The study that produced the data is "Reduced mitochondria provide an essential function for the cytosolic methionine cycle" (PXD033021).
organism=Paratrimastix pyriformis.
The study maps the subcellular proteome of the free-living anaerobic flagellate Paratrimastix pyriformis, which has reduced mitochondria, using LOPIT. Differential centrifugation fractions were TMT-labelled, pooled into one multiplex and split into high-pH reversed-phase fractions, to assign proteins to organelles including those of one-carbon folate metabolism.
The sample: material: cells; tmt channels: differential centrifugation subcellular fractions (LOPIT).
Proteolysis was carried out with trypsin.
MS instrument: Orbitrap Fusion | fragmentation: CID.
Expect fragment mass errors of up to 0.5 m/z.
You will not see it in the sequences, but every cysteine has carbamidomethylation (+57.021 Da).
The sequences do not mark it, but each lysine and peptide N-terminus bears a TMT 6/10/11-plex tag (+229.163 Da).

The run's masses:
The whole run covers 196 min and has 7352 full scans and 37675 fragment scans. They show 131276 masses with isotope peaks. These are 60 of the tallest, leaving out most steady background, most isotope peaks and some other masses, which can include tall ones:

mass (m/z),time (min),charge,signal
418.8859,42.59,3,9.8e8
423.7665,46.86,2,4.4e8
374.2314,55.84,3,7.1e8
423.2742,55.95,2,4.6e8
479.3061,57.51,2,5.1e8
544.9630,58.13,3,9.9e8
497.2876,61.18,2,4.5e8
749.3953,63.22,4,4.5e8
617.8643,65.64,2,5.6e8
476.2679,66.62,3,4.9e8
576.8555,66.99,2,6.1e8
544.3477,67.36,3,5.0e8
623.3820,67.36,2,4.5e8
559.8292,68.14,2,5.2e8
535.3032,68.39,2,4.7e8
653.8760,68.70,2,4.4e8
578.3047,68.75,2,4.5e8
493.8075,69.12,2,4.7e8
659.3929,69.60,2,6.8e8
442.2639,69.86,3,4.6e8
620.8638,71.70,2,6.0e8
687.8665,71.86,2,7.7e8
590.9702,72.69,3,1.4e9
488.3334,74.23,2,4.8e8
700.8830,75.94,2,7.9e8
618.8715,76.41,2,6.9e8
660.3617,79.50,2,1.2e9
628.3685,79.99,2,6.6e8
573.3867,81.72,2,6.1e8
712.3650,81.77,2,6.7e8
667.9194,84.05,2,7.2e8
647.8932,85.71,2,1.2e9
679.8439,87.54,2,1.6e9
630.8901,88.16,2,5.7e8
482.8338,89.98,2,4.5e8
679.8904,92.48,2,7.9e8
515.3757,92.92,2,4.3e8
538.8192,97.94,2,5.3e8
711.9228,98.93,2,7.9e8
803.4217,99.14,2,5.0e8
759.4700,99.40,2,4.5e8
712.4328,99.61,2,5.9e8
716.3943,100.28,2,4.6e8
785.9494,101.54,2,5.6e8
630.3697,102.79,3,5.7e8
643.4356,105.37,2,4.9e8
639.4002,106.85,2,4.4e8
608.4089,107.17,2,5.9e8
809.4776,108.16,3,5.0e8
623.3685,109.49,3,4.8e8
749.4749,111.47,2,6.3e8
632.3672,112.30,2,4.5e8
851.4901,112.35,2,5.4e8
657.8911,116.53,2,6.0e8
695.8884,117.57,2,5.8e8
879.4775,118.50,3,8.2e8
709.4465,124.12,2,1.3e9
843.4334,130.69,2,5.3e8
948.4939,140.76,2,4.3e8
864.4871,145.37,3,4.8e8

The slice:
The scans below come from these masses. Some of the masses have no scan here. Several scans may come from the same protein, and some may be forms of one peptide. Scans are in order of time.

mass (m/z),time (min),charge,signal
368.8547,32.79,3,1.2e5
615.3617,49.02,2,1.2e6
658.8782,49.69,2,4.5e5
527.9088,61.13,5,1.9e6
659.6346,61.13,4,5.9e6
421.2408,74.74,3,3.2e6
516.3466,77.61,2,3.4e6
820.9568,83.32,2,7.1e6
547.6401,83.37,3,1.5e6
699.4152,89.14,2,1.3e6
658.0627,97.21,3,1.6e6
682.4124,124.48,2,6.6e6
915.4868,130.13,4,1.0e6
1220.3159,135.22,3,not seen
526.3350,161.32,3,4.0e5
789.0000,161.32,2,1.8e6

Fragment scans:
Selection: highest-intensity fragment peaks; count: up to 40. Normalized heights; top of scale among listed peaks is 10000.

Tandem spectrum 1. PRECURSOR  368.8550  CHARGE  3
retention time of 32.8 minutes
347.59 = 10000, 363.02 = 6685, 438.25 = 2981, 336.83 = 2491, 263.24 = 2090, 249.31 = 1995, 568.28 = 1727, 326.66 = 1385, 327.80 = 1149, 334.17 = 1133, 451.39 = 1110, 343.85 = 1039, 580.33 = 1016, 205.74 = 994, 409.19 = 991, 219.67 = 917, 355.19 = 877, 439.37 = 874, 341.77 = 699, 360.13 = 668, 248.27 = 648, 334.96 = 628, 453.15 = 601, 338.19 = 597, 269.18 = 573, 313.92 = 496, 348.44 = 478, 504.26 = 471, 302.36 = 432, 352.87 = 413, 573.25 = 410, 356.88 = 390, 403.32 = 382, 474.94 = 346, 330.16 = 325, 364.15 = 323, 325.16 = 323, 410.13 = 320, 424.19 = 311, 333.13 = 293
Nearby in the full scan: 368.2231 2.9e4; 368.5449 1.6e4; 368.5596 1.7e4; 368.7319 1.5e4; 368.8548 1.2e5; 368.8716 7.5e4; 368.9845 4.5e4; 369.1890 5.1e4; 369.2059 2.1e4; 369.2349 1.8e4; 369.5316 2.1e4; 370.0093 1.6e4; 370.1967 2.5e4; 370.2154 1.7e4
Peak identities: 453.15 y3 +MM[+15.9949]R, 568.28 y4 +D, 334.17 y5²⁺ +V, 438.25 b2 +AH, 219.67 b2²⁺, 326.66 b4²⁺ +VD, 363.02 precursor-H2O³⁺, 439.37 b2 13C
First choice: AHVDMM[+15.9949]R
Estimated confidence: 0.50
Runners-up: AHVDM[+15.9949]MR [0.35]
The peaks do not settle the modification site.
Source protein: Ubiquitin-like domain-containing protein (PAPYR_9788, A0ABQ8U7K2)

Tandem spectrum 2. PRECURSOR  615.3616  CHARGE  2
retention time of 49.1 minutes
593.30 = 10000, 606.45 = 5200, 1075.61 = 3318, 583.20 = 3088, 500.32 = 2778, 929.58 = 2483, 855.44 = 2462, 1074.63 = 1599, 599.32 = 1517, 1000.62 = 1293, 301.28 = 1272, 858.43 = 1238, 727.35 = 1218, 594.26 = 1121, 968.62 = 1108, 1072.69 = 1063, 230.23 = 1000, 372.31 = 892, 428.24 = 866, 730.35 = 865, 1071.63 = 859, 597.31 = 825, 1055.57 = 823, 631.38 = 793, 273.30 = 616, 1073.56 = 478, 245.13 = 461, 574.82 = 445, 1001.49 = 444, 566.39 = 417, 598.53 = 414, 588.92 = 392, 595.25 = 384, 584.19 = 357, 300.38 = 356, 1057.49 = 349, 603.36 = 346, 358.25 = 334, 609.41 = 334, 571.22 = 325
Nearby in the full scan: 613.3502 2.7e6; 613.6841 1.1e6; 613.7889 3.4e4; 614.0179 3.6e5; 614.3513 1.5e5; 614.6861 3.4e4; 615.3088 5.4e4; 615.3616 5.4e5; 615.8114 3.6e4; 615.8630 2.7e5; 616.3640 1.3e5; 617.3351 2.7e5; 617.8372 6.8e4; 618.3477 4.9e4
Peak identities: 631.38 y5, 730.35 y6 +V, 858.43 y7 +Q, 929.58 y8 +A, 301.28 b1 +A, 372.31 b2 +A, 500.32 b3 +Q, 599.32 b4 +V, 727.35 b5 +Q, 855.44 b6 +Q, 968.62 b7 +I, 1055.57 b8 +S, 245.13 y2-NH3, 358.25 y3-NH3, 273.30 a1, 606.45 precursor-H2O²⁺
First choice: AAQVQQISR
Estimated confidence: 0.99
Runners-up: n/a
Source protein: 60S ribosomal protein L9 (PAPYR_7380, A0ABQ8UD58)

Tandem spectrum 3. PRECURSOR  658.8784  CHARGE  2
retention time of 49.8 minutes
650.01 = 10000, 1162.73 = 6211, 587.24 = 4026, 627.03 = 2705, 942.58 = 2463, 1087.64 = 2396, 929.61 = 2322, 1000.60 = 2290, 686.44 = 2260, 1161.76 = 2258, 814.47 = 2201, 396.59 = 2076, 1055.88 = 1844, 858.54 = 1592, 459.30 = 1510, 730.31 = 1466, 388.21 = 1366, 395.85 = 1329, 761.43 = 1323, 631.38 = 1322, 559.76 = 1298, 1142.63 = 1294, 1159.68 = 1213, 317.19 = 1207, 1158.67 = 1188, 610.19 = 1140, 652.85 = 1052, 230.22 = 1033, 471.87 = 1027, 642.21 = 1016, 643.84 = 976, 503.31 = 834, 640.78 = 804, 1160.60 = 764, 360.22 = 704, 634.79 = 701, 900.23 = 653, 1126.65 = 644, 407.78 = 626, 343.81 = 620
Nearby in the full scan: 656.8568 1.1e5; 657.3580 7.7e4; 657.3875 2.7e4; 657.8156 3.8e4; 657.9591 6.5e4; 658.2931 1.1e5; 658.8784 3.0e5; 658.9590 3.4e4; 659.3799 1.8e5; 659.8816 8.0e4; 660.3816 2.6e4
Against scan 2, this peptide measures about 87.03 Da heavier. The peaks in common include that scan's y5, y6, y7 and y8. Moved by the same mass: scan 2's b1 to 388.21 (b2 here), b2 to 459.30 (b3 here), b3 to 587.24 (b4 here), b4 to 686.44 (b5 here), b5 to 814.47 (b6 here).
Peak identities: 503.31 y4, 631.38 y5 +Q, 730.31 y6 +V, 858.54 y7 +Q, 929.61 y8 +A, 1000.60 y9 +A, 317.19 b1 +S, 388.21 b2 +A, 459.30 b3 +A, 587.24 b4 +Q, 686.44 b5 +V, 814.47 b6 +Q, 942.58 b7 +Q, 1142.63 b9 +IS, 360.22 a2, 650.01 precursor-H2O²⁺
First choice: SAAQVQQISR
Estimated confidence: 0.99
Runners-up: n/a
Source protein: 60S ribosomal protein L9 (PAPYR_7380, A0ABQ8UD58)

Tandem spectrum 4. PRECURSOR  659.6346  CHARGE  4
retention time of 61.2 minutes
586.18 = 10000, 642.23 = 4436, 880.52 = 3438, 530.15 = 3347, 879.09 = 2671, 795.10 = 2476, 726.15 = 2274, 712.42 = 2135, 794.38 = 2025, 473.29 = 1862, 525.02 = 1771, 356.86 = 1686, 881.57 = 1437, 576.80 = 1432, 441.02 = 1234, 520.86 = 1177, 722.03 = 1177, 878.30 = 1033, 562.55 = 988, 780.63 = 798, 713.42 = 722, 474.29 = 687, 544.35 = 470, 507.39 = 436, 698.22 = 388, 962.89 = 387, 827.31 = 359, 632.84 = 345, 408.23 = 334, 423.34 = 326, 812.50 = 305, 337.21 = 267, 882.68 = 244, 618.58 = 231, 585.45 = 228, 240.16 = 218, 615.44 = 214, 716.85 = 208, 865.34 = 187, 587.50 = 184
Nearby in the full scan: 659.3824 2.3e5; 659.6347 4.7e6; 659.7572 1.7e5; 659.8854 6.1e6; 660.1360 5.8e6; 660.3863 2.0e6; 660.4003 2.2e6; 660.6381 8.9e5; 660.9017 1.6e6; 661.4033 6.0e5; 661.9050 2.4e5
Peak identities: 473.29 y2 +PK, 544.35 y3 +A, 615.44 y4 +A, 712.42 y5 +P, 356.86 y5²⁺, 880.52 y7 +PA, 441.02 y7²⁺, 525.02 y9²⁺ +PA, 423.34 b3²⁺ +EEK, 507.39 b5²⁺ +PA, 726.15 b10²⁺, 794.38 b11²⁺ +H, 530.15 b11³⁺, 562.55 b12³⁺ +P, 878.30 b13²⁺ +A, 586.18 b13³⁺, 722.03 b18³⁺, 642.23 b15³⁺ or b8²⁺, 474.29 y2 13C, 713.42 y5 13C, 881.57 y7 13C
First choice: EEKPAPTAPAHPAPAPAAPK
Estimated confidence: 0.99
Runners-up: n/a
Source protein: Mitochondrial import receptor subunit TOM34 (PAPYR_3291, A0ABQ8UN85)

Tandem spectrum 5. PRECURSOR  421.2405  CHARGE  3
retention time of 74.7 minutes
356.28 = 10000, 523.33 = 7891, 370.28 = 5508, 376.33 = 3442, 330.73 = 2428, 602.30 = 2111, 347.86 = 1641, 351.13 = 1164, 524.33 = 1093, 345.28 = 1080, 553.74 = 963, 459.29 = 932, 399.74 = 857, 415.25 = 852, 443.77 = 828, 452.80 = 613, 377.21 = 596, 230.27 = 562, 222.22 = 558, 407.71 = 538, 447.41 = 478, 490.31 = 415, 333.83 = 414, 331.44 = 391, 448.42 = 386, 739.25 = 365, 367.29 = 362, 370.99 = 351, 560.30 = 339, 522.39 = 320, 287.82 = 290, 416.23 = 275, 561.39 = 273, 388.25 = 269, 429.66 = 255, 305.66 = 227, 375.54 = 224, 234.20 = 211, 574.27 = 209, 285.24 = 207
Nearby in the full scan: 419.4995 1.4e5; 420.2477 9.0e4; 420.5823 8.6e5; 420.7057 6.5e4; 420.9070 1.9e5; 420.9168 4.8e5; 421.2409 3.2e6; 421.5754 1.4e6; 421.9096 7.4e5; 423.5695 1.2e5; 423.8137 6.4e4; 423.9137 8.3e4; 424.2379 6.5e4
Peak identities: 376.33 y1 +K, 523.33 y2 +F, 739.25 b5, 415.25 precursor-H2O³⁺
First choice: FM[+15.9949]AGSFK
Estimated confidence: 0.99
Runners-up: n/a
Source protein: Ubiquitin-like domain-containing protein (PAPYR_9788, A0ABQ8U7K2)

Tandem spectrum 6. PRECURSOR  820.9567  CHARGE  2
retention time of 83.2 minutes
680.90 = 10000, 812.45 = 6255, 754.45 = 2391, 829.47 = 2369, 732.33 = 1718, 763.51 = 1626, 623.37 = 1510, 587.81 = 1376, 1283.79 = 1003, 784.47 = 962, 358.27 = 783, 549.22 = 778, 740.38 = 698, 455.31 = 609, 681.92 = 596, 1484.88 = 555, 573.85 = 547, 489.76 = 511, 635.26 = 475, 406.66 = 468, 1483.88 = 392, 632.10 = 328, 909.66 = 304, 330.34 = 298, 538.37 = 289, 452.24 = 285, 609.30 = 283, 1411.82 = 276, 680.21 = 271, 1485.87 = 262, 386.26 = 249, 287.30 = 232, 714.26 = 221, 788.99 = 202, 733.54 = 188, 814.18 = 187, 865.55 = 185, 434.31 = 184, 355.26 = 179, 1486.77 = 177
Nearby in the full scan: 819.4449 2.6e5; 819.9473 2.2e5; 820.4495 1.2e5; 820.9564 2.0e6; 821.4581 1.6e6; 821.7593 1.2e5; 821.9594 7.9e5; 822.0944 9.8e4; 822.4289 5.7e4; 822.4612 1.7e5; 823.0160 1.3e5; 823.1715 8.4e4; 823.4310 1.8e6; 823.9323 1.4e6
Peak identities: 538.37 y5, 635.26 y6 +P, 732.33 y7 +P, 829.47 y8 +P, 1283.79 y10 +PK, 287.30 b1 +G, 358.27 b2 +A, 455.31 b3 +P, 909.66 b5 +KP, 587.81 b8²⁺ +PPA, 623.37 b9²⁺ +A, 680.90 b10²⁺ +D, 754.45 b11²⁺ +F, 714.26 y7-H2O, 330.34 a2, 784.47 a4
First choice: GAPKPPPAADFD
Estimated confidence: 0.99
Runners-up: n/a
Source protein: Mitochondrial import receptor subunit TOM34 (PAPYR_3291, A0ABQ8UN85)

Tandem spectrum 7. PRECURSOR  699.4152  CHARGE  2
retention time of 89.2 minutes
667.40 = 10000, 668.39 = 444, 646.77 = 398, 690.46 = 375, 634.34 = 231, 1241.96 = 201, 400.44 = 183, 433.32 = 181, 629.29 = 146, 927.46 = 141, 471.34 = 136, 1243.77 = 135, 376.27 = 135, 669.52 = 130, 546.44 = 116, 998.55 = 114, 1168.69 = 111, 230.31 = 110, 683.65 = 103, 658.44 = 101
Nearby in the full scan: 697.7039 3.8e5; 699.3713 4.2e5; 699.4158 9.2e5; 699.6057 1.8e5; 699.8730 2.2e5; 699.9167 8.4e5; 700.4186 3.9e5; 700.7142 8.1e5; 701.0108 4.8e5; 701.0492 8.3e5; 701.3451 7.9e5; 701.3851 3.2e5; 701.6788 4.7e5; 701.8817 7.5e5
Peak identities: 376.27 y1 +K, 433.32 y2 +G, 546.44 y3 +I, 471.34 b3 +GLA, 634.34 b4 +Y, 690.46 precursor-H2O²⁺
First choice: GLAYAM[+15.9949]IGK
Estimated confidence: 0.90
Runners-up: n/a
Source protein: Mitochondrial import receptor subunit TOM34 (PAPYR_3291, A0ABQ8UN85)

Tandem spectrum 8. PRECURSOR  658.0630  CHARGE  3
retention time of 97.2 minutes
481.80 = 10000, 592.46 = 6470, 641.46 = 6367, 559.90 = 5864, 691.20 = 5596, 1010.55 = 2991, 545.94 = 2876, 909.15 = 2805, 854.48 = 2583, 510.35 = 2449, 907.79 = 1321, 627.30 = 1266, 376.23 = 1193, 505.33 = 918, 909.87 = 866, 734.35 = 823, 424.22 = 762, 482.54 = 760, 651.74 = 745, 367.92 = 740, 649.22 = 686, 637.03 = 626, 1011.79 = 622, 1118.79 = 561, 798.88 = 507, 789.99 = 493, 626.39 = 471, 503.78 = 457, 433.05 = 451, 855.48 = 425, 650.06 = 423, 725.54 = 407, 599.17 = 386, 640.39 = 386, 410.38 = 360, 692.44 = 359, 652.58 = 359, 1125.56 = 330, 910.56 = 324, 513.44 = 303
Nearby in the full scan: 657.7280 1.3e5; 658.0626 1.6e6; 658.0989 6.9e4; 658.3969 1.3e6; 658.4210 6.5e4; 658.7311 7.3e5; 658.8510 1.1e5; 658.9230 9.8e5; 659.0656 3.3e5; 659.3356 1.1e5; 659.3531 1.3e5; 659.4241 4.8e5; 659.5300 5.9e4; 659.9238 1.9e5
Peak identities: 376.23 y1 +K, 505.33 y2 +E, 592.46 y3 +S, 854.48 y5 +YV, 1010.55 y7 +GV, 1125.56 y8 +D, 367.92 b2²⁺ +KF, 481.80 b4²⁺ +LD, 510.35 b5²⁺ +G, 1118.79 b6 +V, 559.90 b6²⁺, 641.46 b7²⁺ +Y, 798.88 b10²⁺ +VSE, 725.54 b9-H2O²⁺, 789.99 b10-H2O²⁺, 691.20 b8²⁺ or y4, 734.35 b2 or b9²⁺, 855.48 y5 13C
First choice: KFLDGVYVSEK
Estimated confidence: 0.99
Runners-up: n/a
Source protein: 60S ribosomal protein L9 (PAPYR_7380, A0ABQ8UD58)

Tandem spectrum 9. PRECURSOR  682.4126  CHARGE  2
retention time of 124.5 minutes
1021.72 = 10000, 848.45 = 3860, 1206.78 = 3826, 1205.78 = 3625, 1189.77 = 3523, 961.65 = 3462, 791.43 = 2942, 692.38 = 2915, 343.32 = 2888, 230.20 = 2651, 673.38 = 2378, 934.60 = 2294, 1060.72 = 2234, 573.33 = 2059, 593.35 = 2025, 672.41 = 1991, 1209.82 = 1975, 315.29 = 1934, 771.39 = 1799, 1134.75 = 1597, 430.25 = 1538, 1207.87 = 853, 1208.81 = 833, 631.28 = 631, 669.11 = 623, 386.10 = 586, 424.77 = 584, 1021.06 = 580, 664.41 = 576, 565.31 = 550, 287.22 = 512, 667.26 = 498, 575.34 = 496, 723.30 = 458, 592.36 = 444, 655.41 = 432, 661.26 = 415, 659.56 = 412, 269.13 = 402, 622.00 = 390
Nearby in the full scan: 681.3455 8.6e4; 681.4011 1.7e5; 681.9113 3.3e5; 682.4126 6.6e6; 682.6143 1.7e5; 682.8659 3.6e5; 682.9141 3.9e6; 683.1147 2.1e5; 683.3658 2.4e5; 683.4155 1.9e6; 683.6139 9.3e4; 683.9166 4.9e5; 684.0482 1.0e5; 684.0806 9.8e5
Peak identities: 573.33 y5, 672.41 y6 +V, 771.39 y7 +V, 934.60 y8 +Y, 1021.72 y9 +S, 343.32 b1 +I, 430.25 b2 +S, 593.35 b3 +Y, 692.38 b4 +V, 791.43 b5 +V, 848.45 b6 +G, 961.65 b7 +L, 1060.72 b8 +V, 1189.77 b9 +E, 655.41 y6-NH3, 575.34 b3-H2O, 315.29 a1, 565.31 a3, 664.41 a4, 673.38 precursor-H2O²⁺
First choice: ISYVVGLVER
Estimated confidence: 0.99
Runners-up: n/a
Source protein: Ubiquitin-like domain-containing protein (PAPYR_9788, A0ABQ8U7K2)

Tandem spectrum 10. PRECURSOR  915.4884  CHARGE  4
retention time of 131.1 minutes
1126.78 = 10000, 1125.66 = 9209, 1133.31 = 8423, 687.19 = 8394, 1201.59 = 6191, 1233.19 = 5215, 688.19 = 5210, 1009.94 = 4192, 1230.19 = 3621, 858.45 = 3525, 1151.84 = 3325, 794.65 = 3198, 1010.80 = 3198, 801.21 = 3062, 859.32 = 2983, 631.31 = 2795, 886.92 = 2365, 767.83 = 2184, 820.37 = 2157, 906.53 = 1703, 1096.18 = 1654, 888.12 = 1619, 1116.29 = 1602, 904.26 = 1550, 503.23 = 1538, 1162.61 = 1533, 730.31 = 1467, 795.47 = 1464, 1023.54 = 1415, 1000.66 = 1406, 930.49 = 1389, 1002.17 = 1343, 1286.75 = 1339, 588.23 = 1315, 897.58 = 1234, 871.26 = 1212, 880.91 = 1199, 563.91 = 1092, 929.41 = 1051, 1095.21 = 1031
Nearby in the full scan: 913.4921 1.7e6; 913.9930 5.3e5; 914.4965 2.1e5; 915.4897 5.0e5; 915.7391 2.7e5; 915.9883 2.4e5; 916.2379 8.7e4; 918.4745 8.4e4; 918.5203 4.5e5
Compared with scan 3, this peptide measures about 2342.18 Da heavier. Shared peaks include scan 3's y4, y5, y6, y7 and y8.
Peak identities: 503.23 y4, 631.31 y5 +Q, 730.31 y6 +V, 858.45 y7 +Q, 929.41 y8 +A, 1151.84 b17²⁺, 1201.59 b18²⁺ +V, 1230.19 b19²⁺ +G, 1286.75 b20²⁺ +L, 1000.66 y9 or y26³⁺
First choice: SEN[+0.9840]VKDEITIEGNDIDAVGLSAAQVQQISR
Estimated confidence: 0.50
Runners-up: SENVKDEITIEGN[+0.9840]DIDAVGLSAAQVQQISR [0.25]; SENVKDEITIEGNDIDAVGLSAAQVQQISR picked at isotope +1 [0.05]
Source protein: 60S ribosomal protein L9 (PAPYR_7380, A0ABQ8UD58), if the peptide is right

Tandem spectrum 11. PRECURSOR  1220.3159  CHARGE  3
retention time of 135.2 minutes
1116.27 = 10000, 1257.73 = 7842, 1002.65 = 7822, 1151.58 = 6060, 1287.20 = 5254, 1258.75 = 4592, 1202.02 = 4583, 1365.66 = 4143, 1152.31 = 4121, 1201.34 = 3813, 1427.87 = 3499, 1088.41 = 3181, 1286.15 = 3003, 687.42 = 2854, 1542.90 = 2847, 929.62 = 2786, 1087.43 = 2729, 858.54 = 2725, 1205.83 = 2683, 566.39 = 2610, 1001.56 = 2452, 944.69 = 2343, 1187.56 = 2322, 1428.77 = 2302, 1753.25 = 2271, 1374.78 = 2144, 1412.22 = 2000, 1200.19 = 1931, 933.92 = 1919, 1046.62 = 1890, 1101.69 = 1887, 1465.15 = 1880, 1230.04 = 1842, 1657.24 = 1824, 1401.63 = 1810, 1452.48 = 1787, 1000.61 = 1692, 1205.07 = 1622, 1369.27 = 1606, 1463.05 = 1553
Peak identities: 858.54 y7, 929.62 y8 +A, 1000.61 y9 +A, 1257.73 y12 +GLS, 1427.87 y14 +AV, 1542.90 y15 +D, 566.39 b6²⁺, 687.42 b8²⁺ +EI, 944.69 b13²⁺, 1116.27 b16²⁺ +DID, 1151.58 b17²⁺ +A, 1201.34 b18²⁺ +V, 1230.04 b19²⁺ +G, 1286.15 b20²⁺ +L, 1365.66 b22²⁺ +SA, 1465.15 b24²⁺ +AQ, 1258.75 y12 13C, 1428.77 y14 13C
First choice: SENVKDEITIEGNDIDAVGLSAAQVQQISR picked at isotope +1
Estimated confidence: 0.60
Runners-up: SENVKDEITIEGN[+0.9840]DIDAVGLSAAQVQQISR [0.20]
A deamidated peptide is hard to tell from a heavier isotope of the unmodified one.
Source protein: 60S ribosomal protein L9 (PAPYR_7380, A0ABQ8UD58), if the peptide is right

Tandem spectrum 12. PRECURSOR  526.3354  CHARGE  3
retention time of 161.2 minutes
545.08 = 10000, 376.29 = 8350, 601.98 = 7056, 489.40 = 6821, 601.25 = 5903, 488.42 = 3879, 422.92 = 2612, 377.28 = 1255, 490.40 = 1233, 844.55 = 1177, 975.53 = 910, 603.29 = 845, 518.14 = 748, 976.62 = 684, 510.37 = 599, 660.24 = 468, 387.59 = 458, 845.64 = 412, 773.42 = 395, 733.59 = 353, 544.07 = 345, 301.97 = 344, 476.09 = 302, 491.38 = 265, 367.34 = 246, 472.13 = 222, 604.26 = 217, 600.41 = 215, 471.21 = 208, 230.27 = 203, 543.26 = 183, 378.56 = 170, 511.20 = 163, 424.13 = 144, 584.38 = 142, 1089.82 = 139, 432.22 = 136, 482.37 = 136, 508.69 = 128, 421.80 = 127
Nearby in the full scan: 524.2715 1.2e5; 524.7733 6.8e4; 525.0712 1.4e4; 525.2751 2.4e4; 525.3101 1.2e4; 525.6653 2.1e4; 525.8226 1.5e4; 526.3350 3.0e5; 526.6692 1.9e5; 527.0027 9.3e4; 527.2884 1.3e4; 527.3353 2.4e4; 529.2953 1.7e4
Peak identities: 376.29 y1 +K, 489.40 y2 +L, 733.59 y4 +ML, 367.34 y4²⁺, 660.24 b4, 773.42 b5 +L, 844.55 b6 +A, 422.92 b6²⁺, 975.53 b7 +M, 488.42 b7²⁺, 545.08 b8²⁺ +L, 601.25 b9²⁺ +L, 377.28 y1 13C, 490.40 y2 13C, 845.64 b6 13C, 976.62 b7 13C
First choice: YGPLLAMLLK
Estimated confidence: 0.99
Runners-up: n/a
Source protein: Mitochondrial import receptor subunit TOM34 (PAPYR_3291, A0ABQ8UN85)

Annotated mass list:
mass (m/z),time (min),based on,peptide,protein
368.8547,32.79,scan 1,AHVDMM[+15.9949]R (site uncertain),Ubiquitin-like domain-containing protein (A0ABQ8U7K2)
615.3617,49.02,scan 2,AAQVQQISR,60S ribosomal protein L9 (A0ABQ8UD58)
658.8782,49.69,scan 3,SAAQVQQISR,60S ribosomal protein L9 (A0ABQ8UD58)
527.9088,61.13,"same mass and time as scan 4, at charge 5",EEKPAPTAPAHPAPAPAAPK,Mitochondrial import receptor subunit TOM34 (A0ABQ8UN85)
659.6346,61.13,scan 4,EEKPAPTAPAHPAPAPAAPK,Mitochondrial import receptor subunit TOM34 (A0ABQ8UN85)
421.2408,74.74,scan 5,FM[+15.9949]AGSFK,Ubiquitin-like domain-containing protein (A0ABQ8U7K2)
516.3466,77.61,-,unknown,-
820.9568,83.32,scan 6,GAPKPPPAADFD,Mitochondrial import receptor subunit TOM34 (A0ABQ8UN85)
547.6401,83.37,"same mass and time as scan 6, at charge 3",GAPKPPPAADFD,Mitochondrial import receptor subunit TOM34 (A0ABQ8UN85)
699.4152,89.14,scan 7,GLAYAM[+15.9949]IGK,Mitochondrial import receptor subunit TOM34 (A0ABQ8UN85)
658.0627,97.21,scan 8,KFLDGVYVSEK,60S ribosomal protein L9 (A0ABQ8UD58)
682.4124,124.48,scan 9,ISYVVGLVER,Ubiquitin-like domain-containing protein (A0ABQ8U7K2)
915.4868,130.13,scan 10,SEN[+0.9840]VKDEITIEGNDIDAVGLSAAQVQQISR (uncertain),"60S ribosomal protein L9 (A0ABQ8UD58), if the peptide is right"
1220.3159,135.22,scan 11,SENVKDEITIEGNDIDAVGLSAAQVQQISR picked at isotope +1 (uncertain),"60S ribosomal protein L9 (A0ABQ8UD58), if the peptide is right"
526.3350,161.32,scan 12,YGPLLAMLLK,Mitochondrial import receptor subunit TOM34 (A0ABQ8UN85)
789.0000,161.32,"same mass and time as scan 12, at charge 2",YGPLLAMLLK,Mitochondrial import receptor subunit TOM34 (A0ABQ8UN85)

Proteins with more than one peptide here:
- Scans 1, 5 and 9: 3 peptides of Ubiquitin-like domain-containing protein (PAPYR_9788, A0ABQ8U7K2). These scans cover residues 201-210, 342-348 and 500-506 of its 823 residues.
- Scans 2, 3 and 8: 3 peptides of 60S ribosomal protein L9 (PAPYR_7380, A0ABQ8UD58). These scans cover residues 154-163 and 171-181 of its 187 residues. Scans 10 and 11 may belong here too.
- Scans 4, 6, 7 and 12: 4 peptides of Mitochondrial import receptor subunit TOM34 (PAPYR_3291, A0ABQ8UN85). These scans cover residues 74-93, 219-227, 356-365 and 404-415 of its 415 residues.